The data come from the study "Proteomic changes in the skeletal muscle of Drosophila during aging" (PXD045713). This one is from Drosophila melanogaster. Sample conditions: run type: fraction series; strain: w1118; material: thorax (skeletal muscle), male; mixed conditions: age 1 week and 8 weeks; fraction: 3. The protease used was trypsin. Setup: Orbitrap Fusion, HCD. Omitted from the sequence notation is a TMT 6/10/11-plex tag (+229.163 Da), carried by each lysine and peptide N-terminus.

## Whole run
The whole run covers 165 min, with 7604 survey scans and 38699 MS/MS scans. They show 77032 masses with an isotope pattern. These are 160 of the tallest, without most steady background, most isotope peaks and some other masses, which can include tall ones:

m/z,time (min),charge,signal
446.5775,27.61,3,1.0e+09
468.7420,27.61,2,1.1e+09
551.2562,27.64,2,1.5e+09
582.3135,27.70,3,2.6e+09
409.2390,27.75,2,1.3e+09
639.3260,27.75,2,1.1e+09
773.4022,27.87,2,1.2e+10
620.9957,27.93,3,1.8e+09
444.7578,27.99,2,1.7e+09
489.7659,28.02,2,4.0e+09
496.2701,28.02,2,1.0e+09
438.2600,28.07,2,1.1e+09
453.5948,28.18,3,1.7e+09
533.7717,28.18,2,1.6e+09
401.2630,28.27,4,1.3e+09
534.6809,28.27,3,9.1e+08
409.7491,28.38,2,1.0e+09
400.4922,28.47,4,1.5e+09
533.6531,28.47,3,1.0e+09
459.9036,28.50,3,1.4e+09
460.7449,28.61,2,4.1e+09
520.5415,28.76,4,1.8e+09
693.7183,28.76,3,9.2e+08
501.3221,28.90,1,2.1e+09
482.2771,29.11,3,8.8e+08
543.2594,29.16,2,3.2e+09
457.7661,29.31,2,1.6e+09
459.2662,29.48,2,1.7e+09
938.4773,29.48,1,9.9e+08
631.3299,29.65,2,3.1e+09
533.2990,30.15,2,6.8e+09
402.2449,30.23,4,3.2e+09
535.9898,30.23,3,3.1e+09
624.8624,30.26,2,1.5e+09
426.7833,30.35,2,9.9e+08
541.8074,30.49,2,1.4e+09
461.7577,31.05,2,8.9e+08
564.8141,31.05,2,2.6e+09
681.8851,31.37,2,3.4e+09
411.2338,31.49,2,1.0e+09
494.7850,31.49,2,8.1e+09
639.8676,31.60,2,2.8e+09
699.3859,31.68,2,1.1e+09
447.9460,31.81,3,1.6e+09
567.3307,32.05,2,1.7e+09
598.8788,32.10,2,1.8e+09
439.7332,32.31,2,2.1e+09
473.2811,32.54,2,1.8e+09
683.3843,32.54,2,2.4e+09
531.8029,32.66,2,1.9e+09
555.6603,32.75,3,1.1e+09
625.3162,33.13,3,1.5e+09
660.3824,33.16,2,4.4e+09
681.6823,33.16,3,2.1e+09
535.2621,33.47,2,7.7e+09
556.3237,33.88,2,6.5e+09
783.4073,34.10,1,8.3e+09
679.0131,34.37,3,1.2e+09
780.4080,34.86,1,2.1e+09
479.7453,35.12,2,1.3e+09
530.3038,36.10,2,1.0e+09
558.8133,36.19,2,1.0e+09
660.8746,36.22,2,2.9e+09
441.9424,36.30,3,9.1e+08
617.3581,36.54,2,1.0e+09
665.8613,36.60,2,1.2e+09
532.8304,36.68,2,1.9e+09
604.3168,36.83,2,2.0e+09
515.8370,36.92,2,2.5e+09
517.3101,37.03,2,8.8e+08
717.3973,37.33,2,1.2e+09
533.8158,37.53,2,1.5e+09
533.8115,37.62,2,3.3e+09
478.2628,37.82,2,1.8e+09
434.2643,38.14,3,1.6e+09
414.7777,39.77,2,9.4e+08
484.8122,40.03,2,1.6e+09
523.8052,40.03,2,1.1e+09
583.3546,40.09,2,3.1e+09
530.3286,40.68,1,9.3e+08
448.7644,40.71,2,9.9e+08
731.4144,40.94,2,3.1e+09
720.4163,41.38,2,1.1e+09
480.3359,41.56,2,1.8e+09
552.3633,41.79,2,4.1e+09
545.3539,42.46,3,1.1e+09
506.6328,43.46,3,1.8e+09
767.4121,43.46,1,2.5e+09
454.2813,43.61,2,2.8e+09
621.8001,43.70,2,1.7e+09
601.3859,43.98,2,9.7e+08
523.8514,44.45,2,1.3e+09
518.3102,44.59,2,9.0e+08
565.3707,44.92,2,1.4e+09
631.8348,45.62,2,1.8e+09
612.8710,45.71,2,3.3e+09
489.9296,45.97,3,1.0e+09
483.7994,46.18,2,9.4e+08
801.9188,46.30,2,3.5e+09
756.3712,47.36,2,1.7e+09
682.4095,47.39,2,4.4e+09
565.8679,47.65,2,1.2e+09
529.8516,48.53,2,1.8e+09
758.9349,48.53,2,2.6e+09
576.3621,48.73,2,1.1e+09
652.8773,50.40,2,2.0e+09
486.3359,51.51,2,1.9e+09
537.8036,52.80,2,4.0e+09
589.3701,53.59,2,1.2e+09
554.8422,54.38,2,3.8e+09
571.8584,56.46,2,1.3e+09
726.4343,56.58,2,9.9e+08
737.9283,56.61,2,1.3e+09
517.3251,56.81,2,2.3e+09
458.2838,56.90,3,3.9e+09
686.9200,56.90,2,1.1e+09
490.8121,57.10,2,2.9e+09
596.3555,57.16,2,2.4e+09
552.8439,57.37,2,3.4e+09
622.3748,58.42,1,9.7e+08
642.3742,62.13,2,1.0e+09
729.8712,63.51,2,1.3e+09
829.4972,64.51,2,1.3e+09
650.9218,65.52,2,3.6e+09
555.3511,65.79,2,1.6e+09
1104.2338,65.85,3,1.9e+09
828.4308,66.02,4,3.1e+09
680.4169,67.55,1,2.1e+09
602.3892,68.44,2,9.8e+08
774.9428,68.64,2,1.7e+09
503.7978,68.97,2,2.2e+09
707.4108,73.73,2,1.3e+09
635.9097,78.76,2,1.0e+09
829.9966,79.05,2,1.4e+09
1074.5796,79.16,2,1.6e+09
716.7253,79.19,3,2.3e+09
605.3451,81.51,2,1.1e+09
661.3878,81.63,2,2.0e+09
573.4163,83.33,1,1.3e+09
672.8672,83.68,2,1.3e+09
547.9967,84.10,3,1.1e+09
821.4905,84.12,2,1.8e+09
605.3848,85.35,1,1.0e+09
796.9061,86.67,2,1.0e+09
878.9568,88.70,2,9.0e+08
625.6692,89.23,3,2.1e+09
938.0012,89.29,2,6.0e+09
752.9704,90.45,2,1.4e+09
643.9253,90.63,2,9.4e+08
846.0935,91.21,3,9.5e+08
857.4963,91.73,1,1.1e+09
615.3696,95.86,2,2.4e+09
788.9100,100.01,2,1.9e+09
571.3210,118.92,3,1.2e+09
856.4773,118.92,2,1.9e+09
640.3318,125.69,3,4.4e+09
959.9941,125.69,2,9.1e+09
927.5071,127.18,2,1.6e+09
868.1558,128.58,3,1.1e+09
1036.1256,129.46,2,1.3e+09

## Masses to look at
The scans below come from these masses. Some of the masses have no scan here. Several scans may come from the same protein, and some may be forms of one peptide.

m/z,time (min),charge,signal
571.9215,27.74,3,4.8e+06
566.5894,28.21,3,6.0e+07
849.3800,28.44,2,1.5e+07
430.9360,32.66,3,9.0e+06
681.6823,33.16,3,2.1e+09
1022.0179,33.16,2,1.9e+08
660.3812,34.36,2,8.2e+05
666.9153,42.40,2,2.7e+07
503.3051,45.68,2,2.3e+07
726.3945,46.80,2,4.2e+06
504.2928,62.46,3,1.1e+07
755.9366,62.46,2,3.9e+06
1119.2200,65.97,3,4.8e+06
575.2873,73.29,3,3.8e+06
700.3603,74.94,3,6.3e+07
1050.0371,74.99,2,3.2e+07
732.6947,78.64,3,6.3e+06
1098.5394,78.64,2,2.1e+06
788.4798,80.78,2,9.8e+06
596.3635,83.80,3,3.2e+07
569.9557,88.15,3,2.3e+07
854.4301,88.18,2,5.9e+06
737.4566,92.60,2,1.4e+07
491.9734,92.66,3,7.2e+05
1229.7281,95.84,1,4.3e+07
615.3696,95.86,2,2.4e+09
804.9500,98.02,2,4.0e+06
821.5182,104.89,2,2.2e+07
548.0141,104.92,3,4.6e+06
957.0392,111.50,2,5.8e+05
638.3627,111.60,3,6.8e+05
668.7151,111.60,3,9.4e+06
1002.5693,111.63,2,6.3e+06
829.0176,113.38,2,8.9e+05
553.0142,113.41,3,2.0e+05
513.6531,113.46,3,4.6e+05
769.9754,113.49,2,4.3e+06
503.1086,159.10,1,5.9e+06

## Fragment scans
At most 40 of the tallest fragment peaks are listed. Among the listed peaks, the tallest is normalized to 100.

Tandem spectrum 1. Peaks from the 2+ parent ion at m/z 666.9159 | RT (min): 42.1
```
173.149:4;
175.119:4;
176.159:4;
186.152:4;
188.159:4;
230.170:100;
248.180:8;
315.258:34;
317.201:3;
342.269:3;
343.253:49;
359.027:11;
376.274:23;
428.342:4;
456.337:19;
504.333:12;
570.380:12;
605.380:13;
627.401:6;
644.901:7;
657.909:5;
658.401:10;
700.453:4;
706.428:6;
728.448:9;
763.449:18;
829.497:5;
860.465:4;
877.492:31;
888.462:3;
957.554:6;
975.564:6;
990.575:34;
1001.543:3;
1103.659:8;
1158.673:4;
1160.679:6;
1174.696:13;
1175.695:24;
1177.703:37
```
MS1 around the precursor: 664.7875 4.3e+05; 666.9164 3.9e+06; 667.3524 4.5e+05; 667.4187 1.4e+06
Best match: IINGTTQK (confidence 99%)
From: Transporter (CG1732, Q6NND1)
Assignments: {"376.274": "y1", "504.333": "y2", "605.380": "y3", "706.428": "y4", "763.449": "y5", "877.492": "y6", "990.575": "y7", "343.253": "b1", "456.337": "b2", "570.380": "b3", "627.401": "b4", "728.448": "b5", "829.497": "b6", "957.554": "b7", "860.465": "y6-17", "315.258": "a1", "428.342": "a2", "700.453": "a5", "657.909": "precursor-18^2", "658.401": "precursor-17^2", "230.170": "intact tag"}

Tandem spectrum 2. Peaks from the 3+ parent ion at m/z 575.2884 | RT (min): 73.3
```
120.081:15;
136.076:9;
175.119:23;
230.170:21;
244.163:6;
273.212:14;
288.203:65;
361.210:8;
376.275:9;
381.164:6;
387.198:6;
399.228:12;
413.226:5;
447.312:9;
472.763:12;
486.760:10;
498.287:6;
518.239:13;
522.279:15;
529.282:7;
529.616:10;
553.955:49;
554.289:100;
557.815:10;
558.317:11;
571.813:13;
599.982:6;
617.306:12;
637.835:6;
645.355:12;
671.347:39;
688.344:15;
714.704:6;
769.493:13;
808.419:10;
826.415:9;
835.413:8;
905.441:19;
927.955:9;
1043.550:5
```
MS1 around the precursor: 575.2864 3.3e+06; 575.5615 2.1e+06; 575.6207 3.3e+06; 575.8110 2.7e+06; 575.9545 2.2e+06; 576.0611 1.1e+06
Best match: REFYFAVMM[Oxidation]ER (confidence 50%) or REFYFAVM[Oxidation]MER (confidence 45%)
From: Succinate--CoA ligase [ADP-forming] subunit beta, mitochondrial (ScsbetaA, Q95U38)
Assignments, taking the likeliest candidate: {"175.119": "y1", "413.226": "b4^2", "486.760": "b5^2", "1043.550": "b6", "522.279": "b6^2", "571.813": "b7^2", "387.198": "y3-64", "518.239": "y4-64", "617.306": "y5-64", "688.344": "y6-64", "835.413": "y7-64", "498.287": "b2-17", "645.355": "b3-17", "808.419": "b4-17", "553.955": "precursor-64^3", "120.081": "F immonium", "136.076": "Y immonium", "230.170": "intact tag"}

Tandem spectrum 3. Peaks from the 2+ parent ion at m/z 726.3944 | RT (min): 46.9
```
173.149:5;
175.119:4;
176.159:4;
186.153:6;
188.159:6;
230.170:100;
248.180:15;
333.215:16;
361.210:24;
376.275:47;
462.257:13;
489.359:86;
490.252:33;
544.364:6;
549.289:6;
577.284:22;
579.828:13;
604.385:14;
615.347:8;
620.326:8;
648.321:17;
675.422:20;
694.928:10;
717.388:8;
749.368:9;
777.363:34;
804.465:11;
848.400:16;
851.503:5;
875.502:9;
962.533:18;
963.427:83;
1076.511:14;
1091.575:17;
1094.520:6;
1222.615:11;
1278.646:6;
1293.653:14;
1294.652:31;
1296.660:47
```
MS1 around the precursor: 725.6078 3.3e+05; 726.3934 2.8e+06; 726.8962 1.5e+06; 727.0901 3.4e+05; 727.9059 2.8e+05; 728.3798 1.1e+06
Best match: MESAEADLK (confidence 99%)
From: Klarsicht protein (klar, Q9Y0E4)
Assignments: {"376.275": "y1", "489.359": "y2", "604.385": "y3", "675.422": "y4", "804.465": "y5", "875.502": "y6", "962.533": "y7", "1091.575": "y8", "361.210": "b1", "490.252": "b2", "577.284": "b3", "648.321": "b4", "777.363": "b5", "848.400": "b6", "963.427": "b7", "1076.511": "b8", "333.215": "a1", "462.257": "a2", "549.289": "a3", "620.326": "a4", "749.368": "a5", "717.388": "precursor-18^2", "230.170": "intact tag"}

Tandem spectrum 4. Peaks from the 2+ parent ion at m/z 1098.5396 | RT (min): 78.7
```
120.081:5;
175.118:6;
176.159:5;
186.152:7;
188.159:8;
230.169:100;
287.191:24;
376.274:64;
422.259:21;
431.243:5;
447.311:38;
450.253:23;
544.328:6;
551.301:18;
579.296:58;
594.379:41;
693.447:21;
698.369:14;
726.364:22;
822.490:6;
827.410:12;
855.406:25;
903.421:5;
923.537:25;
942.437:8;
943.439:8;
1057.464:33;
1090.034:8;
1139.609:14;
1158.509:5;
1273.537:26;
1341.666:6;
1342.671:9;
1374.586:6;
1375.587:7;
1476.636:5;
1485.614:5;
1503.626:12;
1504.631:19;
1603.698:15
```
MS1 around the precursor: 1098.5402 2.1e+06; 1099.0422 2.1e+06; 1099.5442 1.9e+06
Best match: GYEFESDTDTEVFAK (confidence 99%)
From: glutamine--fructose-6-phosphate transaminase (isomerizing) (Gfat1, Q9Y093)
Assignments: {"376.274": "y1", "447.311": "y2", "594.379": "y3", "693.447": "y4", "822.490": "y5", "923.537": "y6", "1139.609": "y8", "1341.666": "y10", "287.191": "b1", "450.253": "b2", "579.296": "b3", "726.364": "b4", "855.406": "b5", "942.437": "b6", "1057.464": "b7", "1158.509": "b8", "1273.537": "b9", "1374.586": "b10", "1503.626": "b11", "1485.614": "b11-18", "422.259": "a2", "551.301": "a3", "698.369": "a4", "827.410": "a5", "1090.034": "precursor-17^2", "120.081": "F immonium", "230.169": "intact tag", "943.439": "b6 iso1", "1342.671": "y10 iso1", "1375.587": "b10 iso1", "1504.631": "b11 iso1"}

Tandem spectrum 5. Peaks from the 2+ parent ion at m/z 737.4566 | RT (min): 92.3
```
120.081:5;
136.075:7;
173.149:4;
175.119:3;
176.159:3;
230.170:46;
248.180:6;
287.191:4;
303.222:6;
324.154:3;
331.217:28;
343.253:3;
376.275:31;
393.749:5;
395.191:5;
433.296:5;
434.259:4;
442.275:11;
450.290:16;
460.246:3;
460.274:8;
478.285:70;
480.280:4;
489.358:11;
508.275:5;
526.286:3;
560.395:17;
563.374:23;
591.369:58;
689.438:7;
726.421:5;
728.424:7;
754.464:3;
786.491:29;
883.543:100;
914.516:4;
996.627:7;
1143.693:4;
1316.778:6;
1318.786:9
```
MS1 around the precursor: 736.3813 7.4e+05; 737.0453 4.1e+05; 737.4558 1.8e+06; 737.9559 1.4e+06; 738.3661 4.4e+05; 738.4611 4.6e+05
Best match: TFLPPEALK (confidence 99%)
From: AT29938p (CG32407, Q8T8U3)
Assignments: {"376.275": "y1", "489.358": "y2", "560.395": "y3", "689.438": "y4", "786.491": "y5", "393.749": "y5^2", "883.543": "y6", "442.275": "y6^2", "996.627": "y7", "1143.693": "y8", "331.217": "b1", "478.285": "b2", "591.369": "b3", "914.516": "b6", "460.274": "b2-18", "303.222": "a1", "450.290": "a2", "563.374": "a3", "324.154": "int. PPE", "395.191": "int. PPEA", "508.275": "int. PPEAL", "120.081": "F immonium", "230.170": "intact tag"}

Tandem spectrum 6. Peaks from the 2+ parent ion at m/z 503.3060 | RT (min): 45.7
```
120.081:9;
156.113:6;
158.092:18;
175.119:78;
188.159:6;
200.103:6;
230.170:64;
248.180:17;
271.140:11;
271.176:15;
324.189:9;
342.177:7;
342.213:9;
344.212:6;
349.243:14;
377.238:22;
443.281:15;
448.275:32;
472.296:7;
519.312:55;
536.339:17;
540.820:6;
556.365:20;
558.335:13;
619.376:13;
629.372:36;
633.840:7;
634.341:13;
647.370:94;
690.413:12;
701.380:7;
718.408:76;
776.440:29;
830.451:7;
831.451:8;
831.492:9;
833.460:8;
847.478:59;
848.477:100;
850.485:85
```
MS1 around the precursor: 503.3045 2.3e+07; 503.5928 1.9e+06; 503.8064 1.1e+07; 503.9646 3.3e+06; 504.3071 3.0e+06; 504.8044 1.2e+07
Best match: FAAQALR (confidence 99%)
From: NAD(+) hydrolase sarm1 (Sarm, Q6IDD9)
Assignments: {"175.119": "y1", "558.335": "y5", "629.372": "y6", "377.238": "b1", "448.275": "b2", "519.312": "b3", "647.370": "b4", "718.408": "b5", "831.492": "b6", "158.092": "y1-17", "271.176": "y2-17", "342.213": "y3-17", "701.380": "b5-17", "349.243": "a1", "619.376": "a4", "690.413": "a5", "200.103": "int. AQ", "271.140": "int. AAQ", "342.177": "int. AAQA", "120.081": "F immonium", "230.170": "intact tag"}

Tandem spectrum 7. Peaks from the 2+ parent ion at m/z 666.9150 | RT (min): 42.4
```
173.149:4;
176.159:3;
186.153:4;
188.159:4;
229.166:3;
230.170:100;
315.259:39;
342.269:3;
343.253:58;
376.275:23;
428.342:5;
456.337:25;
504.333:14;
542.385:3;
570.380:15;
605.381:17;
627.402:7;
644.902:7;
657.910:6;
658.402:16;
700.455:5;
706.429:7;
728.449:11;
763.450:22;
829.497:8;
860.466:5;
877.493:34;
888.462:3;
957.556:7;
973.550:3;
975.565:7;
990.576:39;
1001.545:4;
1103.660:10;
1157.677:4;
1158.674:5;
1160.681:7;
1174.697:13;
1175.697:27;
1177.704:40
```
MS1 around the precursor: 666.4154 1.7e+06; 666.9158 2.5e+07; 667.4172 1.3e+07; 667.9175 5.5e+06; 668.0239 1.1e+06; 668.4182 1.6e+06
Same precursor as scan 1 and at about the same time. The peaks in common include scan 1's b7, y1, y2, y3, y4, y5, y6 and y7.
Best match: IINGTTQK (confidence 99%)
From: Transporter (CG1732, Q6NND1)
Assignments: {"376.275": "y1", "504.333": "y2", "605.381": "y3", "706.429": "y4", "763.450": "y5", "877.493": "y6", "990.576": "y7", "343.253": "b1", "456.337": "b2", "570.380": "b3", "627.402": "b4", "728.449": "b5", "829.497": "b6", "957.556": "b7", "860.466": "y6-17", "973.550": "y7-17", "315.259": "a1", "428.342": "a2", "542.385": "a3", "700.455": "a5", "657.910": "precursor-18^2", "658.402": "precursor-17^2", "230.170": "intact tag"}

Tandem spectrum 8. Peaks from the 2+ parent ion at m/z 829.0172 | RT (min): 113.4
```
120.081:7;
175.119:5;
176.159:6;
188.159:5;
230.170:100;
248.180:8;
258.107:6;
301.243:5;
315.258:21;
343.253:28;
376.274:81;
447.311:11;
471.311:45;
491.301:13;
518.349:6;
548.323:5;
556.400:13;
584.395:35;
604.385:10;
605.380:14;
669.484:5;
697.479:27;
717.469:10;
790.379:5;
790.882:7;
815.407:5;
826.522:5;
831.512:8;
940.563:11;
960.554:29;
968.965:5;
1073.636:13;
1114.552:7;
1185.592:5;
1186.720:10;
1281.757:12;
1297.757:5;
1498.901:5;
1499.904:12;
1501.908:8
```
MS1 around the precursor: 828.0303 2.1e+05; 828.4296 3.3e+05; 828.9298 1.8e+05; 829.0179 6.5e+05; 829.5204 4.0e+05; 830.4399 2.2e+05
Best match: IQLIENLLDK (confidence 99%)
From: Phosphoglycerate kinase (Pgk, Q01604)
Assignments: {"376.274": "y1", "491.301": "y2", "604.385": "y3", "717.469": "y4", "831.512": "y5", "960.554": "y6", "1073.636": "y7", "1186.720": "y8", "343.253": "b1", "471.311": "b2", "584.395": "b3", "697.479": "b4", "826.522": "b5", "940.563": "b6", "1281.757": "b9", "1297.757": "y9-17", "315.258": "a1", "556.400": "a3", "669.484": "a4", "230.170": "intact tag"}

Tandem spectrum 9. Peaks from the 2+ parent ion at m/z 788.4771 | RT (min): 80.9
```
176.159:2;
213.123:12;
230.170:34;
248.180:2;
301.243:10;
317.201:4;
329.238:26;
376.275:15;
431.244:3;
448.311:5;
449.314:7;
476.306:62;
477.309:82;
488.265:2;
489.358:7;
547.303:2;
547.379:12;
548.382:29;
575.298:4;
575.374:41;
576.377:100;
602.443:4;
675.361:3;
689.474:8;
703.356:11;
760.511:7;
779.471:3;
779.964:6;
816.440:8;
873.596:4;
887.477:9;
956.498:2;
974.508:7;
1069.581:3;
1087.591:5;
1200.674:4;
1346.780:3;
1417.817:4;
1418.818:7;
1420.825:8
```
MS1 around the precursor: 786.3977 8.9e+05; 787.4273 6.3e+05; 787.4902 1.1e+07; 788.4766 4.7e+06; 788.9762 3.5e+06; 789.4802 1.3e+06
Best match: SNGSQLASLLK (confidence 99%)
From: NAD(+) hydrolase sarm1 (Sarm, Q6IDD9)
Assignments: {"376.275": "y1", "489.358": "y2", "602.443": "y3", "689.474": "y4", "760.511": "y5", "873.596": "y6", "317.201": "b1", "431.244": "b2", "488.265": "b3", "575.298": "b4", "703.356": "b5", "816.440": "b6", "887.477": "b7", "974.508": "b8", "1087.591": "b9", "1200.674": "b10", "956.498": "b8-18", "1069.581": "b9-18", "547.303": "a4", "675.361": "a5", "779.471": "precursor-18^2", "779.964": "precursor-17^2", "230.170": "intact tag"}

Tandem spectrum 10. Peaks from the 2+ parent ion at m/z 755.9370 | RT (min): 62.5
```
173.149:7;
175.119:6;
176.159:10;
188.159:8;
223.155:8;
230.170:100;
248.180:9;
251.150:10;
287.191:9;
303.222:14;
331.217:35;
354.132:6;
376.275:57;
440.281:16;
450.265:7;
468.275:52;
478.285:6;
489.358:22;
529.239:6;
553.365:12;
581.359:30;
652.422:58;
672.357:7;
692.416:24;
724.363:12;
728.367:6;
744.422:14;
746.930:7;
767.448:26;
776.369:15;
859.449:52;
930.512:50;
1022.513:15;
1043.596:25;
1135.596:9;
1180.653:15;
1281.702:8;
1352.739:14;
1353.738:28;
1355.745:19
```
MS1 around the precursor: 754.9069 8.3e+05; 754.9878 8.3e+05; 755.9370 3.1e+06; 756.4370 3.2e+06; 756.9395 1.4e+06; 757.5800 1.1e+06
Best match: THLYDYLK (confidence 99%)
From: Nucleolar protein 58 (nop5, Q9VM69)
Assignments: {"376.275": "y1", "489.358": "y2", "652.422": "y3", "767.448": "y4", "930.512": "y5", "1043.596": "y6", "1180.653": "y7", "331.217": "b1", "468.275": "b2", "581.359": "b3", "744.422": "b4", "859.449": "b5", "1022.513": "b6", "1135.596": "b7", "450.265": "b2-18", "303.222": "a1", "440.281": "a2", "553.365": "a3", "746.930": "precursor-18^2", "223.155": "int. HL-28", "251.150": "int. HL", "529.239": "int. HLYD", "230.170": "intact tag"}

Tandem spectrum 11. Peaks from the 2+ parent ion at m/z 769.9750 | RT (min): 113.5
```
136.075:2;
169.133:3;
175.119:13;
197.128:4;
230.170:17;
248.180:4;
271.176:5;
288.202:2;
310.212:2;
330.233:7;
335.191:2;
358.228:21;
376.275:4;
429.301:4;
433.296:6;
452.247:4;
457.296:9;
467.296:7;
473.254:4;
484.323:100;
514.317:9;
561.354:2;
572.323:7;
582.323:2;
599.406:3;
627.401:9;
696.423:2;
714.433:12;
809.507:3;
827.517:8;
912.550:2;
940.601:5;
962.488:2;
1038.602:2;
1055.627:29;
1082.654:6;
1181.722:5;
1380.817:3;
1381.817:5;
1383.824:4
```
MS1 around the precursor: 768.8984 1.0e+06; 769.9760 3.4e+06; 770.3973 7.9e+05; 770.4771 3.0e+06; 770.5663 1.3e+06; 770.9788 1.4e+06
Best match: QVGLSLIDPVLR (confidence 99%)
From: Moesin/ezrin/radixin homolog 1 (Cdep, A8JQT5)
Assignments: {"175.119": "y1", "288.202": "y2", "484.323": "y4", "912.550": "y8", "1082.654": "y10", "1181.722": "y11", "358.228": "b1", "457.296": "b2", "514.317": "b3", "627.401": "b4", "714.433": "b5", "827.517": "b6", "940.601": "b7", "1055.627": "b8", "271.176": "y2-17", "467.296": "y4-17", "582.323": "y5-17", "696.423": "b5-18", "809.507": "b6-18", "1038.602": "b8-17", "330.233": "a1", "429.301": "a2", "599.406": "a4", "169.133": "int. PV-28", "197.128": "int. PV", "310.212": "int. PVL", "230.170": "intact tag"}

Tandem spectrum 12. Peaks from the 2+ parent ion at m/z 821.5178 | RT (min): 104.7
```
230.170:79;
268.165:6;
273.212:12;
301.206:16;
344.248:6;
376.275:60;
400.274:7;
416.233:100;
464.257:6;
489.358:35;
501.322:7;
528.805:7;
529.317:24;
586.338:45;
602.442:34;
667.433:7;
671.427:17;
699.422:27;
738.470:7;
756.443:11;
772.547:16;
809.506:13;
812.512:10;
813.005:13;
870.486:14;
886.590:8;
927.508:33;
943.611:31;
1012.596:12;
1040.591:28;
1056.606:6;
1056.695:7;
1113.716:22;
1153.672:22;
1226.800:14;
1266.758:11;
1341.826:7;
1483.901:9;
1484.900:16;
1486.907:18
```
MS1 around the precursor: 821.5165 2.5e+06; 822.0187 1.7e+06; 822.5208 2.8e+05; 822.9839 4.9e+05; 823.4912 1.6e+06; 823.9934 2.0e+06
Best match: ADIGIGNGILLK (confidence 99%)
From: NAD(+) hydrolase sarm1 (Sarm, Q6IDD9)
Assignments: {"376.275": "y1", "489.358": "y2", "602.442": "y3", "772.547": "y5", "886.590": "y6", "943.611": "y7", "1056.695": "y8", "1113.716": "y9", "1226.800": "y10", "1341.826": "y11", "301.206": "b1", "416.233": "b2", "529.317": "b3", "586.338": "b4", "699.422": "b5", "756.443": "b6", "870.486": "b7", "927.508": "b8", "1040.591": "b9", "1153.672": "b10", "1266.758": "b11", "273.212": "a1", "501.322": "a3", "671.427": "a5", "1012.596": "a9", "812.512": "precursor-18^2", "813.005": "precursor-17^2", "230.170": "intact tag"}

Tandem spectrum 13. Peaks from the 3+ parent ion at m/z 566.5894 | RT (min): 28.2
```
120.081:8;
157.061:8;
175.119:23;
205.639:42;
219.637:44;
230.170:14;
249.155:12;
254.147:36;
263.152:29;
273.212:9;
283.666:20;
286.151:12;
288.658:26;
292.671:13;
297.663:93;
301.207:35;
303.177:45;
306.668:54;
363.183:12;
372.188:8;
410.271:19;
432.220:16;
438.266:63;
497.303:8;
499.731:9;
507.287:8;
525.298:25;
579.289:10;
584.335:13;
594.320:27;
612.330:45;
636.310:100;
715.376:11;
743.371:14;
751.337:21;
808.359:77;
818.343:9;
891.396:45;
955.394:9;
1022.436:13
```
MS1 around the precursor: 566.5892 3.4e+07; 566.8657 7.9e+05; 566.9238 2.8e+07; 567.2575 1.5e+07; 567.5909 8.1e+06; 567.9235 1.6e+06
Best match: AHSSMM[Oxidation]GDGFEQR (confidence 99%)
From: Phosphoglycerate kinase (Pgk, Q01604)
Assignments: {"175.119": "y1", "303.177": "y2", "432.220": "y3", "579.289": "y4", "636.310": "y5", "751.337": "y6", "808.359": "y7", "955.394": "y8", "301.207": "b1", "438.266": "b2", "219.637": "b2^2", "525.298": "b3", "263.152": "b3^2", "612.330": "b4", "306.668": "b4^2", "743.371": "b5", "372.188": "b5^2", "286.151": "y2-17", "891.396": "y8-64", "1022.436": "y9-64", "507.287": "b3-18", "254.147": "b3-18^2", "594.320": "b4-18", "297.663": "b4-18^2", "363.183": "b5-18^2", "273.212": "a1", "410.271": "a2", "497.303": "a3", "584.335": "a4", "715.376": "a5", "120.081": "F immonium", "230.170": "intact tag"}

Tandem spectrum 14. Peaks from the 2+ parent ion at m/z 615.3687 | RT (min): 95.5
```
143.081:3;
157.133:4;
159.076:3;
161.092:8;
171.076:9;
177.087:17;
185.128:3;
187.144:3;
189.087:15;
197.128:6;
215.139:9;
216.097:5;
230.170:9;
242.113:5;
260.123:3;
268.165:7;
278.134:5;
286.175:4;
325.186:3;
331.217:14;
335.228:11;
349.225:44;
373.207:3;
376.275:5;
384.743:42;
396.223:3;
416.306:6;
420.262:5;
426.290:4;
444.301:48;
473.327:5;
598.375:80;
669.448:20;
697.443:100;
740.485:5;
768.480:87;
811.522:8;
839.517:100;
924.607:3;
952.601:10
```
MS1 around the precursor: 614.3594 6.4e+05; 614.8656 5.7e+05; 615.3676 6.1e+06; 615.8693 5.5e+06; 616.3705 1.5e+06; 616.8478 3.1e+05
Best match: TLPGVAALTSA (confidence 99%)
From: Phosphoglycerate kinase (Pgk, Q01604)
Assignments: {"177.087": "y2", "278.134": "y3", "331.217": "b1", "444.301": "b2", "598.375": "b4", "697.443": "b5", "768.480": "b6", "839.517": "b7", "952.601": "b8", "159.076": "y2-18", "260.123": "y3-18", "373.207": "y4-18", "426.290": "b2-18", "416.306": "a2", "669.448": "a5", "740.485": "a6", "811.522": "a7", "924.607": "a8", "143.081": "int. AA", "157.133": "int. AL-28", "161.092": "int. TS-28", "171.076": "int. TS-18", "185.128": "int. AL", "187.144": "int. LT-28", "189.087": "int. TS", "197.128": "int. LT-18", "215.139": "int. LT", "268.165": "int. LPG", "286.175": "int. ALT", "325.186": "int. PGVA", "396.223": "int. PGVAA", "230.170": "intact tag"}

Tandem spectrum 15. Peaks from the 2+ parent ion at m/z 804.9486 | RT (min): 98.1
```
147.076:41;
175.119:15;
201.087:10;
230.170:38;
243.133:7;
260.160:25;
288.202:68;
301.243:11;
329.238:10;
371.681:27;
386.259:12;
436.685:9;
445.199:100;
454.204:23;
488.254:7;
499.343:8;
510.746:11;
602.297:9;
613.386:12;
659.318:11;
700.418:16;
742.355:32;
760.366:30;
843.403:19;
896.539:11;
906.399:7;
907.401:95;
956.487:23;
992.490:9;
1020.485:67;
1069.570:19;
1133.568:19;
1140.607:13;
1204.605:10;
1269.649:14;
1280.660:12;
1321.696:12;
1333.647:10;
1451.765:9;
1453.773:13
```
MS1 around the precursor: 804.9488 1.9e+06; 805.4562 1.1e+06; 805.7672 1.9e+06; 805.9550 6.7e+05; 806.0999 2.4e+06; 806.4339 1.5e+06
Best match: VGINSPVYFDLR (confidence 99%)
From: Uridine 5'-monophosphate synthase (r-l, Q01637)
Assignments: {"175.119": "y1", "288.202": "y2", "1280.660": "y11", "329.238": "b1", "386.259": "b2", "499.343": "b3", "613.386": "b4", "700.418": "b5", "896.539": "b7", "1321.696": "b10", "301.243": "a1", "230.170": "intact tag"}

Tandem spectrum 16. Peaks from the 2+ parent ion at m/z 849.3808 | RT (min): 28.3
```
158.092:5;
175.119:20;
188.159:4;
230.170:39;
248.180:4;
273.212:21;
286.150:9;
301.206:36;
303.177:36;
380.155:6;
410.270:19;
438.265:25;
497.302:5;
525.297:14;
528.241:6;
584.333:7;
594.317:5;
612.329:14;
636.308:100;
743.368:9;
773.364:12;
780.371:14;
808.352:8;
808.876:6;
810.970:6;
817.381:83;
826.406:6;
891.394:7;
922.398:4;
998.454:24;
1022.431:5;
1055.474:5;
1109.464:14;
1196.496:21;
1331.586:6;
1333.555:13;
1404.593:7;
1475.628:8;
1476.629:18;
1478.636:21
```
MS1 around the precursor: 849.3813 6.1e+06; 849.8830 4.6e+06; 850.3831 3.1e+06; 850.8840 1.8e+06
The same neutral mass as scan 13, at another charge and at about the same time. Shared peaks include scan 13's b2, b3, b4, b5, y1, y2, y5 and y7.
Best match: AHSSMM[Oxidation]GDGFEQR (confidence 90%) or AHSSM[Oxidation]MGDGFEQR (confidence 5%)
From: Phosphoglycerate kinase (Pgk, Q01604)
Assignments, taking the likeliest candidate: {"175.119": "y1", "303.177": "y2", "636.308": "y5", "808.352": "y7", "301.206": "b1", "438.265": "b2", "525.297": "b3", "612.329": "b4", "743.368": "b5", "158.092": "y1-17", "286.150": "y2-17", "891.394": "y8-64", "1022.431": "y9-64", "1109.464": "y10-64", "1196.496": "y11-64", "1333.555": "y12-64", "594.317": "b4-18", "826.406": "b6-64", "998.454": "b8-64", "1055.474": "b9-64", "1331.586": "b11-64", "273.212": "a1", "410.270": "a2", "497.302": "a3", "584.333": "a4", "817.381": "precursor-64^2", "230.170": "intact tag"}

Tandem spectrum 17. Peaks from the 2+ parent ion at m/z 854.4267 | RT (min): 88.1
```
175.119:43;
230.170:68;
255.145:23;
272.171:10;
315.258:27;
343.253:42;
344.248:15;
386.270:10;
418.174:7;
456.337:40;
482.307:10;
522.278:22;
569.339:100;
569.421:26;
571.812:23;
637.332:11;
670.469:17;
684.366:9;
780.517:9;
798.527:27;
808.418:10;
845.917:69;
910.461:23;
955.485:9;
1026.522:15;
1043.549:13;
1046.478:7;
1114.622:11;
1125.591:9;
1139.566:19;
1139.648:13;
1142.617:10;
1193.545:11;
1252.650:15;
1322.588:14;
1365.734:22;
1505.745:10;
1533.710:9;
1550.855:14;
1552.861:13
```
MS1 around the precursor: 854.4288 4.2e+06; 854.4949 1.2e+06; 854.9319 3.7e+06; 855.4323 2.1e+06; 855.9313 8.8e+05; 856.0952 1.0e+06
Best match: REFYFAVMMER (confidence 99%)
From: Succinate--CoA ligase [ADP-forming] subunit beta, mitochondrial (ScsbetaA, Q95U38)
Assignments: {"175.119": "y1", "1046.478": "y8", "1193.545": "y9", "1322.588": "y10", "386.270": "b1", "1043.549": "b6", "522.278": "b6^2", "1142.617": "b7", "571.812": "b7^2", "637.332": "b8^2", "418.174": "y3-17", "808.418": "b4-17", "955.485": "b5-17", "1026.522": "b6-17", "1125.591": "b7-17", "1114.622": "a7", "845.917": "precursor-17^2", "230.170": "intact tag"}

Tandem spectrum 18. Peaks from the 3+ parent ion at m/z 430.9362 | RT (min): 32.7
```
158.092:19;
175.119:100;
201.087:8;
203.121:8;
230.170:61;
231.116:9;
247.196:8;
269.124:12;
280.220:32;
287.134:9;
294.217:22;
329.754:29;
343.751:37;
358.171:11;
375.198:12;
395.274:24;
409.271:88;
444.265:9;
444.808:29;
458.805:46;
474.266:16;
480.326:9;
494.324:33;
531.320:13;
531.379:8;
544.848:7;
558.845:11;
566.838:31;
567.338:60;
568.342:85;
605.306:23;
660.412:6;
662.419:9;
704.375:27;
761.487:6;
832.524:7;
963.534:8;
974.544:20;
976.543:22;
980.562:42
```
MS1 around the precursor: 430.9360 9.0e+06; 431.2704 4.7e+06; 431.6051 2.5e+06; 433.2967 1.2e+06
Best match: KVMVAER (confidence 99%)
From: Succinate--CoA ligase [ADP-forming] subunit beta, mitochondrial (ScsbetaA, Q95U38)
Assignments: {"175.119": "y1", "375.198": "y3", "474.266": "y4", "605.306": "y5", "704.375": "y6", "294.217": "b1^2", "343.751": "b2^2", "409.271": "b3^2", "458.805": "b4^2", "494.324": "b5^2", "558.845": "b6^2", "158.092": "y1-17", "287.134": "y2-17", "358.171": "y3-17", "201.087": "int. AE", "203.121": "int. VM-28", "231.116": "int. VM", "230.170": "intact tag"}

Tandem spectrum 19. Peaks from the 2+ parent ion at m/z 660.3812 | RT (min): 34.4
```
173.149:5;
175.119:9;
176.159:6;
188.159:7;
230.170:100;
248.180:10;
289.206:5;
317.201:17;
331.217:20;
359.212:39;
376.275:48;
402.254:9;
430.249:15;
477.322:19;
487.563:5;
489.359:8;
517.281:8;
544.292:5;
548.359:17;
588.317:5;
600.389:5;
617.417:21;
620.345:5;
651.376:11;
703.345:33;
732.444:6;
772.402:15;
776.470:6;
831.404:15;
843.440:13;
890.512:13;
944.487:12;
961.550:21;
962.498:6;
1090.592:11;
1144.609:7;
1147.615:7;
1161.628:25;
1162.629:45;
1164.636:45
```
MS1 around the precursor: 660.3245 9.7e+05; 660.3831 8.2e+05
Best match: EANDIATK (confidence 99%)
From: Succinate--CoA ligase [ADP-forming] subunit beta, mitochondrial (ScsbetaA, Q95U38)
Assignments: {"376.275": "y1", "477.322": "y2", "548.359": "y3", "776.470": "y5", "890.512": "y6", "961.550": "y7", "359.212": "b1", "430.249": "b2", "544.292": "b3", "772.402": "b5", "843.440": "b6", "944.487": "b7", "331.217": "a1", "402.254": "a2", "651.376": "precursor-18^2", "230.170": "intact tag"}

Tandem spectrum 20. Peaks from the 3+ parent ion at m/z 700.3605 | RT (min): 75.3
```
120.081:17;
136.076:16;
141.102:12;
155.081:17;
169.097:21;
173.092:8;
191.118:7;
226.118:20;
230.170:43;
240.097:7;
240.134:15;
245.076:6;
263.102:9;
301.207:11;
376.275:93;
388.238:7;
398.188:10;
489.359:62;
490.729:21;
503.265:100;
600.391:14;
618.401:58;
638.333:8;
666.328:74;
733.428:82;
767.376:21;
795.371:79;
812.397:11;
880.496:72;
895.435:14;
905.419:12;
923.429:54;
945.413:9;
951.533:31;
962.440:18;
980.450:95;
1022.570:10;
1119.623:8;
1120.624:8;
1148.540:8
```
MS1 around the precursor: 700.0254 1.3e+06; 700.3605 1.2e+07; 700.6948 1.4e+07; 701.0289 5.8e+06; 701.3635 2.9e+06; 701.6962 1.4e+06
Best match: ASDYEQGPAAFDELK (confidence 99%)
From: Hsc70Cb, isoform G (Hsp110, M9MSL3)
Assignments: {"376.275": "y1", "489.359": "y2", "618.401": "y3", "733.428": "y4", "880.496": "y5", "951.533": "y6", "1022.570": "y7", "1119.623": "y8", "301.207": "b1", "388.238": "b2", "503.265": "b3", "666.328": "b4", "795.371": "b5", "923.429": "b6", "980.450": "b7", "1148.540": "b9", "600.391": "y3-18", "905.419": "b6-18", "962.440": "b7-18", "638.333": "a4", "767.376": "a5", "895.435": "a6", "141.102": "int. PA-28", "155.081": "int. GP", "169.097": "int. PA", "226.118": "int. GPA", "240.134": "int. PAA", "245.076": "int. DE", "263.102": "int. FD", "120.081": "F immonium", "136.076": "Y immonium", "230.170": "intact tag", "1120.624": "y8 iso1"}

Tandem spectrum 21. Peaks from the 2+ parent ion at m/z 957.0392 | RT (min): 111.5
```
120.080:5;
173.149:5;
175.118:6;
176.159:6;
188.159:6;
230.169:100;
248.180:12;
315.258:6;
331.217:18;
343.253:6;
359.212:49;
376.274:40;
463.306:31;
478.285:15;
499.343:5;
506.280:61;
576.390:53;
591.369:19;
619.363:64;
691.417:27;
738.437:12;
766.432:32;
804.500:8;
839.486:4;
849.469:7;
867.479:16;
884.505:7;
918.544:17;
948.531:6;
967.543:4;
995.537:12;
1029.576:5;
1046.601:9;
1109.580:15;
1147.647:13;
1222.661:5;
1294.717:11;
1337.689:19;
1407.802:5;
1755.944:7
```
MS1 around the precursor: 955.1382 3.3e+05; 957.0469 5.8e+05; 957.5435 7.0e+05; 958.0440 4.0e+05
Best match: EFLFTQNIDLSK (confidence 99%)
From: Moesin/ezrin/radixin homolog 1 (Cdep, A8JQT5)
Assignments: {"376.274": "y1", "463.306": "y2", "576.390": "y3", "691.417": "y4", "804.500": "y5", "918.544": "y6", "1046.601": "y7", "1147.647": "y8", "1294.717": "y9", "1407.802": "y10", "359.212": "b1", "506.280": "b2", "619.363": "b3", "766.432": "b4", "867.479": "b5", "995.537": "b6", "1109.580": "b7", "1222.661": "b8", "1337.689": "b9", "1029.576": "y7-17", "849.469": "b5-18", "331.217": "a1", "478.285": "a2", "591.369": "a3", "738.437": "a4", "839.486": "a5", "967.543": "a6", "948.531": "precursor-17^2", "120.080": "F immonium", "230.169": "intact tag"}

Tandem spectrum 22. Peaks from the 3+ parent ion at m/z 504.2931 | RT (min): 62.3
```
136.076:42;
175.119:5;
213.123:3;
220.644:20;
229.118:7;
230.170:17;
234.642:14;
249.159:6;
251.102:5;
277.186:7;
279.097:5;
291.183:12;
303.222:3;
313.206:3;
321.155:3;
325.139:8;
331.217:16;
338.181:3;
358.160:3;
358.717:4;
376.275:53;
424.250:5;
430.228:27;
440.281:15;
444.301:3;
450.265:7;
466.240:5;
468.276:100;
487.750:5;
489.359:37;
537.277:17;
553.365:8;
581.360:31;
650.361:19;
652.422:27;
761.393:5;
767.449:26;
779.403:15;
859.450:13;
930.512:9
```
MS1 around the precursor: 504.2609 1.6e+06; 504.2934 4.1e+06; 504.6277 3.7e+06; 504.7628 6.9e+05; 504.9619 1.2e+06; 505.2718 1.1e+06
The same neutral mass as scan 10, at another charge and at about the same time. The peaks in common include scan 10's b2, b3, b5, y1, y2, y3, y4 and y5.
Best match: THLYDYLK (confidence 99%)
From: Nucleolar protein 58 (nop5, Q9VM69)
Assignments: {"376.275": "y1", "489.359": "y2", "652.422": "y3", "767.449": "y4", "930.512": "y5", "331.217": "b1", "468.276": "b2", "234.642": "b2^2", "581.360": "b3", "291.183": "b3^2", "859.450": "b5", "430.228": "b5^2", "450.265": "b2-18", "303.222": "a1", "440.281": "a2", "553.365": "a3", "251.102": "int. YD-28", "279.097": "int. YD", "136.076": "Y immonium", "230.170": "intact tag"}

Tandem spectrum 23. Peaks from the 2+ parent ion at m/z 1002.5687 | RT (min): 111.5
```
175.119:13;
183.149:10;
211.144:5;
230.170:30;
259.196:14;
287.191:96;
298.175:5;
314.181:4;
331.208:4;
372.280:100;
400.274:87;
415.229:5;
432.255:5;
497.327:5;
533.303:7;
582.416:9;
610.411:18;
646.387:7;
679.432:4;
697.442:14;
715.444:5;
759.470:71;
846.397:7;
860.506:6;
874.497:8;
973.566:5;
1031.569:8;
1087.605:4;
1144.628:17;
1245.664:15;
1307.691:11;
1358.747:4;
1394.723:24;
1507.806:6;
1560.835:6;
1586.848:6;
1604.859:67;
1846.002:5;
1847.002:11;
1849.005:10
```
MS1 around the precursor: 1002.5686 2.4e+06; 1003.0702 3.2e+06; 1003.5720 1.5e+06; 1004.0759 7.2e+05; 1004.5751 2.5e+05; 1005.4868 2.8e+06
Best match: GIPISYGNVDLLTTGVR (confidence 99%)
From: Phosphoenolpyruvate carboxykinase [GTP] (Pepck1, P20007)
Assignments: {"175.119": "y1", "331.208": "y3", "432.255": "y4", "533.303": "y5", "646.387": "y6", "759.470": "y7", "874.497": "y8", "973.566": "y9", "1087.605": "y10", "1144.628": "y11", "1307.691": "y12", "1394.723": "y13", "1507.806": "y14", "1604.859": "y15", "287.191": "b1", "400.274": "b2", "497.327": "b3", "610.411": "b4", "697.442": "b5", "860.506": "b6", "1031.569": "b8", "1245.664": "b10", "1358.747": "b11", "314.181": "y3-17", "415.229": "y4-17", "1586.848": "y15-18", "679.432": "b5-18", "259.196": "a1", "372.280": "a2", "582.416": "a4", "183.149": "int. IP-28", "211.144": "int. IP", "298.175": "int. PIS", "230.170": "intact tag"}

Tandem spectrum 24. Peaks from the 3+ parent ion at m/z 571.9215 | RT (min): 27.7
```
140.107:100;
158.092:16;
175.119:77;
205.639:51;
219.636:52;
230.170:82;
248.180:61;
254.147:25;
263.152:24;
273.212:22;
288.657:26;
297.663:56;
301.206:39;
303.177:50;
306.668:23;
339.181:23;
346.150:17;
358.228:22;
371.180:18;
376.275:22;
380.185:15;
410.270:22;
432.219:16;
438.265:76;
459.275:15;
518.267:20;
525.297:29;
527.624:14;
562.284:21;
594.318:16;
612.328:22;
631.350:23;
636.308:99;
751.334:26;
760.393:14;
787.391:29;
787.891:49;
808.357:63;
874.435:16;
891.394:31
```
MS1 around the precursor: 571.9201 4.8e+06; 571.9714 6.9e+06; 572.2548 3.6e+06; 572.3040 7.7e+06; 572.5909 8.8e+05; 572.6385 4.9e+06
Compared with scan 16, the neutral mass is about 16.00 Da heavier. Recurring here: that scan's b1, b2, b3, b4, y1, y2, y5 and y7.
Best match: AHSSM[Oxidation]M[Oxidation]GDGFEQR (confidence 99%)
From: Phosphoglycerate kinase (Pgk, Q01604)
Assignments: {"175.119": "y1", "303.177": "y2", "432.219": "y3", "636.308": "y5", "751.334": "y6", "808.357": "y7", "301.206": "b1", "438.265": "b2", "219.636": "b2^2", "525.297": "b3", "263.152": "b3^2", "612.328": "b4", "306.668": "b4^2", "380.185": "b5^2", "158.092": "y1-17", "891.394": "y8-64", "254.147": "b3-18^2", "594.318": "b4-18", "297.663": "b4-18^2", "371.180": "b5-18^2", "273.212": "a1", "410.270": "a2", "230.170": "intact tag"}

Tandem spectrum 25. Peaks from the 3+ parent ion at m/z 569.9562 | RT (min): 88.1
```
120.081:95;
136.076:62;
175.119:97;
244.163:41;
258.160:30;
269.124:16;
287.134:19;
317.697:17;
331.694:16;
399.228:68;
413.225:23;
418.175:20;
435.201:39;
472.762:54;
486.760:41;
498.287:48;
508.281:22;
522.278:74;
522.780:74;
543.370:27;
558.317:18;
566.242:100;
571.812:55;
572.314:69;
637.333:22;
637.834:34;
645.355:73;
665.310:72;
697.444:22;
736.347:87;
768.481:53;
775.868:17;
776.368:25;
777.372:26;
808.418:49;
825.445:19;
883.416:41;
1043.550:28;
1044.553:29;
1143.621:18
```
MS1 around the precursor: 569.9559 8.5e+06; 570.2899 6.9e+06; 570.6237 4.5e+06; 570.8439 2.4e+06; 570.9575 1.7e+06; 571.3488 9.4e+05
Same neutral mass as scan 17, at another charge and at about the same time. The peaks in common include that scan's b6, b6^2, b7^2, b8^2 and y1.
Best match: REFYFAVMMER (confidence 99%)
From: Succinate--CoA ligase [ADP-forming] subunit beta, mitochondrial (ScsbetaA, Q95U38)
Assignments: {"175.119": "y1", "435.201": "y3", "566.242": "y4", "665.310": "y5", "736.347": "y6", "883.416": "y7", "258.160": "b2^2", "331.694": "b3^2", "825.445": "b4", "413.225": "b4^2", "486.760": "b5^2", "1043.550": "b6", "522.278": "b6^2", "571.812": "b7^2", "637.333": "b8^2", "287.134": "y2-17", "418.175": "y3-17", "498.287": "b2-17", "645.355": "b3-17", "808.418": "b4-17", "120.081": "F immonium", "136.076": "Y immonium", "522.780": "b6^2 iso1", "572.314": "b7^2 iso1", "637.834": "b8^2 iso1", "1044.553": "b6 iso1"}

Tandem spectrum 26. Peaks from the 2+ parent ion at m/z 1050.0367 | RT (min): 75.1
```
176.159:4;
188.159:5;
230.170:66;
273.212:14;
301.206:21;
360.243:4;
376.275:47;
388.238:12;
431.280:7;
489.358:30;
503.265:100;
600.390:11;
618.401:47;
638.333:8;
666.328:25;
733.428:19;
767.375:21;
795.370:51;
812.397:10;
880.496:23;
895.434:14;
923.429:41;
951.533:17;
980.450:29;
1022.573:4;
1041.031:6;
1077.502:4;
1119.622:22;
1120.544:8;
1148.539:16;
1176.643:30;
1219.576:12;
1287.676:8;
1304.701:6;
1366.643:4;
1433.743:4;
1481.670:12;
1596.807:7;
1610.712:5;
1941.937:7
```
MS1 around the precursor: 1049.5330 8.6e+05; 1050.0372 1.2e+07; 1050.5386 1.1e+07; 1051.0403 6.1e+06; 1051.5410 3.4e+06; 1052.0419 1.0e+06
The same neutral mass as scan 20, in a different charge state and at about the same time. The peaks in common include that scan's y1, y2, y3, y4, y5, y6, y7 and y8.
Best match: ASDYEQGPAAFDELK (confidence 99%)
From: Hsc70Cb, isoform G (Hsp110, M9MSL3)
Assignments: {"376.275": "y1", "489.358": "y2", "618.401": "y3", "733.428": "y4", "880.496": "y5", "951.533": "y6", "1022.573": "y7", "1119.622": "y8", "1176.643": "y9", "1304.701": "y10", "1433.743": "y11", "1596.807": "y12", "301.206": "b1", "388.238": "b2", "503.265": "b3", "666.328": "b4", "795.370": "b5", "923.429": "b6", "980.450": "b7", "1077.502": "b8", "1148.539": "b9", "1219.576": "b10", "1366.643": "b11", "1481.670": "b12", "1610.712": "b13", "600.390": "y3-18", "1287.676": "y10-17", "273.212": "a1", "360.243": "a2", "638.333": "a4", "767.375": "a5", "895.434": "a6", "1120.544": "a9", "1041.031": "precursor-18^2", "230.170": "intact tag"}

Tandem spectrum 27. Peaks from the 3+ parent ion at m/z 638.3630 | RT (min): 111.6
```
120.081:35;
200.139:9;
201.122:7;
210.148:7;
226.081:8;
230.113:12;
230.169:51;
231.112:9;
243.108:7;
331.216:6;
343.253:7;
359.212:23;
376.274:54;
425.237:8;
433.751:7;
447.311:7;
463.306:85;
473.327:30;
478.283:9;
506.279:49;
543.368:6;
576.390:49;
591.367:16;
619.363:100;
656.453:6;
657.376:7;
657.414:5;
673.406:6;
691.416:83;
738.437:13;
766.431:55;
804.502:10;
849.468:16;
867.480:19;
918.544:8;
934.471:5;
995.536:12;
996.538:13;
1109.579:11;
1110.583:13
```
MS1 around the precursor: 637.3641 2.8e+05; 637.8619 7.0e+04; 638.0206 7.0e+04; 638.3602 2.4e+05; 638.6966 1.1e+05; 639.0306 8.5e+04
The same neutral mass as scan 21, at another charge and at about the same time. The peaks in common include scan 21's b6, b7, y1, y2, y3, y4, y5 and y6.
Best match: EFLFTQNIDLSK (confidence 99%)
From: Moesin/ezrin/radixin homolog 1 (Cdep, A8JQT5)
Assignments: {"376.274": "y1", "463.306": "y2", "576.390": "y3", "691.416": "y4", "804.502": "y5", "918.544": "y6", "359.212": "b1", "506.279": "b2", "619.363": "b3", "766.431": "b4", "867.480": "b5", "995.536": "b6", "1109.579": "b7", "673.406": "y4-18", "849.468": "b5-18", "331.216": "a1", "478.283": "a2", "591.367": "a3", "738.437": "a4", "201.122": "int. LS", "230.113": "int. TQ", "243.108": "int. QN", "120.081": "F immonium", "230.169": "intact tag", "996.538": "b6 iso1", "1110.583": "b7 iso1"}

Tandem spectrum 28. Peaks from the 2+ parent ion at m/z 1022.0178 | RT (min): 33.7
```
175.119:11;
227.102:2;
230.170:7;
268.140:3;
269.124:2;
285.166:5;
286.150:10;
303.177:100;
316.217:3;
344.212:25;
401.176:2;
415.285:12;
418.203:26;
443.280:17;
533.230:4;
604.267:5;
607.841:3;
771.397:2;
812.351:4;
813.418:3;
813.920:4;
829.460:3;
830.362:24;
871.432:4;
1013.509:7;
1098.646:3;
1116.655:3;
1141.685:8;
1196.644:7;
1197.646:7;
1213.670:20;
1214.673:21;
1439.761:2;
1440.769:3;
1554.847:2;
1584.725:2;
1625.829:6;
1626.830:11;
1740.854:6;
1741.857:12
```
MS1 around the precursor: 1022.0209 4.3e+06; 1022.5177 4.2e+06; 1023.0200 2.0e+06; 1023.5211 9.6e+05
Best match: NVPTSTLRDPEADDQR (confidence 99%)
From: Cytochrome b-c1 complex subunit Rieske, mitochondrial (RFeSP, Q9VQ29)
Assignments: {"175.119": "y1", "303.177": "y2", "418.203": "y3", "533.230": "y4", "604.267": "y5", "830.362": "y7", "344.212": "b1", "443.280": "b2", "829.460": "b6", "1098.646": "b8", "1213.670": "b9", "1439.761": "b11", "1625.829": "b13", "813.418": "b13^2", "1740.854": "b14", "285.166": "y2-18", "286.150": "y2-17", "401.176": "y3-17", "812.351": "y7-18", "1196.644": "b9-17", "316.217": "a1", "415.285": "a2", "1013.509": "precursor-17^2", "227.102": "int. PE", "230.170": "intact tag", "813.920": "b13^2 iso1", "1197.646": "b9-17 iso1", "1214.673": "b9 iso1", "1440.769": "b11 iso1", "1626.830": "b13 iso1", "1741.857": "b14 iso1"}

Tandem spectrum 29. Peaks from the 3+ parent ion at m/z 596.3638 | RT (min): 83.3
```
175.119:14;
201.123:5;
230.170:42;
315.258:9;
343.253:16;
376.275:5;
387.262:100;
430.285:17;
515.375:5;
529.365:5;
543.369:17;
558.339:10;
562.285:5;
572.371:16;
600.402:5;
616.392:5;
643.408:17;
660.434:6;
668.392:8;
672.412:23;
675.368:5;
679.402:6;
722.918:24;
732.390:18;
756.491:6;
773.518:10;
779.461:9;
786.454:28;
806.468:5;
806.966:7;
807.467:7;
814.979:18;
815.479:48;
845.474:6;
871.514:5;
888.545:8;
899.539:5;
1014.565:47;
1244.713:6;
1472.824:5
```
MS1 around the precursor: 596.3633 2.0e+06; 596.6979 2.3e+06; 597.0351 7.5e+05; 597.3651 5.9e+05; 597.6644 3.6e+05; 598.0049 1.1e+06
Best match: LSIENLDLAGKR (confidence 99%)
From: Phosphoglycerate kinase (Pgk, Q01604)
Assignments: {"175.119": "y1", "660.434": "y4", "773.518": "y5", "387.262": "y5^2", "888.545": "y6", "558.339": "y8^2", "1244.713": "y9", "679.402": "y10^2", "722.918": "y11^2", "343.253": "b1", "430.285": "b2", "543.369": "b3", "672.412": "b4", "786.454": "b5", "899.539": "b6", "1014.565": "b7", "572.371": "y3-17", "643.408": "y4-17", "756.491": "y5-17", "871.514": "y6-17", "315.258": "a1", "515.375": "a3", "201.123": "int. SI", "230.170": "intact tag"}

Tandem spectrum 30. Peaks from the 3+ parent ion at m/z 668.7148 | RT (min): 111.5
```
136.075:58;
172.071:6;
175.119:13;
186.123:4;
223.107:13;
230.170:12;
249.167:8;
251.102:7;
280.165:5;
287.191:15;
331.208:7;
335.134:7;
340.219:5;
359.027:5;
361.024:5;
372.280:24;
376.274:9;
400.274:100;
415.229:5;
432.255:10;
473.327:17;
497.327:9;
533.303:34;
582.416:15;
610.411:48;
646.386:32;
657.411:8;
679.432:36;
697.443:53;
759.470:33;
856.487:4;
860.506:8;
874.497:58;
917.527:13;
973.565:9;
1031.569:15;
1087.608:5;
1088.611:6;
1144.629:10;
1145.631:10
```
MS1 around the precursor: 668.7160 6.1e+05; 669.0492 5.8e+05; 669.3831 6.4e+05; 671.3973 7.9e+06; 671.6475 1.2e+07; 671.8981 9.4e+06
Same neutral mass as scan 23, in a different charge state and at about the same time. Recurring here: scan 23's y4, y5, y6, y7, y8, y9, y10 and y11.
Best match: GIPISYGNVDLLTTGVR (confidence 99%)
From: Phosphoenolpyruvate carboxykinase [GTP] (Pepck1, P20007)
Assignments: {"175.119": "y1", "331.208": "y3", "432.255": "y4", "533.303": "y5", "646.386": "y6", "759.470": "y7", "874.497": "y8", "973.565": "y9", "1087.608": "y10", "1144.629": "y11", "287.191": "b1", "400.274": "b2", "497.327": "b3", "610.411": "b4", "697.443": "b5", "860.506": "b6", "917.527": "b7", "1031.569": "b8", "415.229": "y4-17", "856.487": "y8-18", "679.432": "b5-18", "372.280": "a2", "582.416": "a4", "172.071": "int. GN", "223.107": "int. SY-28", "251.102": "int. SY", "335.134": "int. YGN", "136.075": "Y immonium", "230.170": "intact tag", "1088.611": "y10 iso1", "1145.631": "y11 iso1"}

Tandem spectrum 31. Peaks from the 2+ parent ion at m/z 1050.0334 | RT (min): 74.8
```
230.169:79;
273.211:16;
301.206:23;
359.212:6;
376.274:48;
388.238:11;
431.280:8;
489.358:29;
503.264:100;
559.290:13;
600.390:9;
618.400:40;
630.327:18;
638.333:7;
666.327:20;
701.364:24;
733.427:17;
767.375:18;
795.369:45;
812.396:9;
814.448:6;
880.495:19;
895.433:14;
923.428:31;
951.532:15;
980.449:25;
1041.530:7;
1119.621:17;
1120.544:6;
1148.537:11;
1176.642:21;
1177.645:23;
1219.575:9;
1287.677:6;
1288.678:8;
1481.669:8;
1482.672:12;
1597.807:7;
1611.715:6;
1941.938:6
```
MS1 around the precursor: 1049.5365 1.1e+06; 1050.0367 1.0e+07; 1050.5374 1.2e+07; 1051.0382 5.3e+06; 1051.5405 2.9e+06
The same precursor as scan 26 and at about the same time. The peaks in common include that scan's y1, y2, y3, y4, y5, y6, y8 and y9.
Best match: ASDYEQGPAAFDELK (confidence 99%)
From: Hsc70Cb, isoform G (Hsp110, M9MSL3)
Assignments: {"376.274": "y1", "489.358": "y2", "618.400": "y3", "733.427": "y4", "880.495": "y5", "951.532": "y6", "1119.621": "y8", "1176.642": "y9", "301.206": "b1", "388.238": "b2", "503.264": "b3", "666.327": "b4", "795.369": "b5", "923.428": "b6", "980.449": "b7", "1148.537": "b9", "1219.575": "b10", "1481.669": "b12", "600.390": "y3-18", "1287.677": "y10-17", "273.211": "a1", "638.333": "a4", "767.375": "a5", "895.433": "a6", "1120.544": "a9", "1041.530": "precursor-17^2", "230.169": "intact tag", "1177.645": "y9 iso1", "1288.678": "y10-17 iso1", "1482.672": "b12 iso1"}

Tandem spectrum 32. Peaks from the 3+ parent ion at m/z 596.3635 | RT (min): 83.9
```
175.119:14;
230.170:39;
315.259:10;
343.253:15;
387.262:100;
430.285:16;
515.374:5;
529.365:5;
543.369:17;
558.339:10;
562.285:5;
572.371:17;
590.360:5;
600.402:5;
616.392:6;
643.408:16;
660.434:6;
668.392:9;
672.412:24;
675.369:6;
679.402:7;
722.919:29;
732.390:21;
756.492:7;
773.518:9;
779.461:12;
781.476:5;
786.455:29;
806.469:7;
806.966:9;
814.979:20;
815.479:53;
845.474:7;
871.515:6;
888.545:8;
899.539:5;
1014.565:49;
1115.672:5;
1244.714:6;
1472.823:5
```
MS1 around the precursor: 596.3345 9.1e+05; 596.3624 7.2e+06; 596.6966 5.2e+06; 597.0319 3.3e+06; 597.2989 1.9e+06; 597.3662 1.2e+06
Same precursor as scan 29. Recurring here: scan 29's y4, y5, y5^2, y6, y8^2, y9, y10^2 and y11^2.
Best match: LSIENLDLAGKR (confidence 99%)
From: Phosphoglycerate kinase (Pgk, Q01604)
Assignments: {"175.119": "y1", "660.434": "y4", "773.518": "y5", "387.262": "y5^2", "888.545": "y6", "1115.672": "y8", "558.339": "y8^2", "1244.714": "y9", "679.402": "y10^2", "722.919": "y11^2", "343.253": "b1", "430.285": "b2", "543.369": "b3", "672.412": "b4", "786.455": "b5", "899.539": "b6", "1014.565": "b7", "572.371": "y3-17", "643.408": "y4-17", "756.492": "y5-17", "871.515": "y6-17", "315.259": "a1", "515.374": "a3", "590.360": "precursor-18^3", "230.170": "intact tag"}

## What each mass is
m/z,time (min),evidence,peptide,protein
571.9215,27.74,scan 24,AHSSM[Oxidation]M[Oxidation]GDGFEQR,Pgk
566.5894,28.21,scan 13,AHSSMM[Oxidation]GDGFEQR,Pgk
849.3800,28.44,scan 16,AHSSMM[Oxidation]GDGFEQR (site uncertain),Pgk
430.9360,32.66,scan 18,KVMVAER,ScsbetaA
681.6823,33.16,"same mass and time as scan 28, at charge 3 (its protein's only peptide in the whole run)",NVPTSTLRDPEADDQR,RFeSP (rests on one peptide)
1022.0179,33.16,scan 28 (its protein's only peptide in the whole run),NVPTSTLRDPEADDQR,RFeSP (rests on one peptide)
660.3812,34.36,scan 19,EANDIATK,ScsbetaA
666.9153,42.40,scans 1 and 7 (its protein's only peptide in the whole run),IINGTTQK,Transporter (Q6NND1) (rests on one peptide)
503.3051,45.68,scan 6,FAAQALR,Sarm
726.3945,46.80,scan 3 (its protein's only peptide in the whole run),MESAEADLK,klar (rests on one peptide)
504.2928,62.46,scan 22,THLYDYLK,nop5
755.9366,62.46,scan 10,THLYDYLK,nop5
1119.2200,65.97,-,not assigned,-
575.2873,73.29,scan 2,REFYFAVMM[Oxidation]ER (site uncertain),ScsbetaA
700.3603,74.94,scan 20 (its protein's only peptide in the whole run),ASDYEQGPAAFDELK,Hsp110 (rests on one peptide)
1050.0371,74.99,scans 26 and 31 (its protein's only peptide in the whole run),ASDYEQGPAAFDELK,Hsp110 (rests on one peptide)
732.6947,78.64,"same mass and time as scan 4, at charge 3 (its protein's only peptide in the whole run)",GYEFESDTDTEVFAK,Gfat1 (rests on one peptide)
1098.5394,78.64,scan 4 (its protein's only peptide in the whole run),GYEFESDTDTEVFAK,Gfat1 (rests on one peptide)
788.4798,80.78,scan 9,SNGSQLASLLK,Sarm
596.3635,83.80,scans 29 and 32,LSIENLDLAGKR,Pgk
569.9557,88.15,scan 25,REFYFAVMMER,ScsbetaA
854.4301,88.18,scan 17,REFYFAVMMER,ScsbetaA
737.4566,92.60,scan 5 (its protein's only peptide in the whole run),TFLPPEALK,AT29938p (Q8T8U3) (rests on one peptide)
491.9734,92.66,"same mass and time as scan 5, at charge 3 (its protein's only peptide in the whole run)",TFLPPEALK,AT29938p (Q8T8U3) (rests on one peptide)
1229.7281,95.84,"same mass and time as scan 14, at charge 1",TLPGVAALTSA,Pgk
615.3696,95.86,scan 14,TLPGVAALTSA,Pgk
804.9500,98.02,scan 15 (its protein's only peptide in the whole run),VGINSPVYFDLR,r-l (rests on one peptide)
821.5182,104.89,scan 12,ADIGIGNGILLK,Sarm
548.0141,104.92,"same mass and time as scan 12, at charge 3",ADIGIGNGILLK,Sarm
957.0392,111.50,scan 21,EFLFTQNIDLSK,Cdep
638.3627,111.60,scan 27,EFLFTQNIDLSK,Cdep
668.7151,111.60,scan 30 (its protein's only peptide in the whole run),GIPISYGNVDLLTTGVR,Pepck1 (rests on one peptide)
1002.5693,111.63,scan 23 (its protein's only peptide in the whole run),GIPISYGNVDLLTTGVR,Pepck1 (rests on one peptide)
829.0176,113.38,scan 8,IQLIENLLDK,Pgk
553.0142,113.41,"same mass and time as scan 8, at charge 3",IQLIENLLDK,Pgk
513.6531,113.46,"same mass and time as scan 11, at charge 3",QVGLSLIDPVLR,Cdep
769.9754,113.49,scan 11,QVGLSLIDPVLR,Cdep
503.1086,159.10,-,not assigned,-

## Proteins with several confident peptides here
- Scans 2, 17, 18, 19 and 25: 3 peptides of Succinate--CoA ligase [ADP-forming] subunit beta, mitochondrial (ScsbetaA, Q95U38). These scans cover residues 67-74, 139-145 and 150-160 of its 503 residues.
- Scans 6, 9 and 12: 3 peptides of NAD(+) hydrolase sarm1 (Sarm, Q6IDD9). These scans cover residues 667-673, 731-742 and 848-858 of its 1360 residues.
- Scans 8, 13, 14, 16, 24, 29 and 32: 4 peptides of Phosphoglycerate kinase (Pgk, Q01604). These scans cover residues 6-17, 170-182, 219-228 and 405-415 of its 415 residues.
- Scans 11, 21 and 27: 2 peptides of Moesin/ezrin/radixin homolog 1 (Cdep, A8JQT5). These scans cover residues 134-145 and 1701-1712 of its 4273 residues.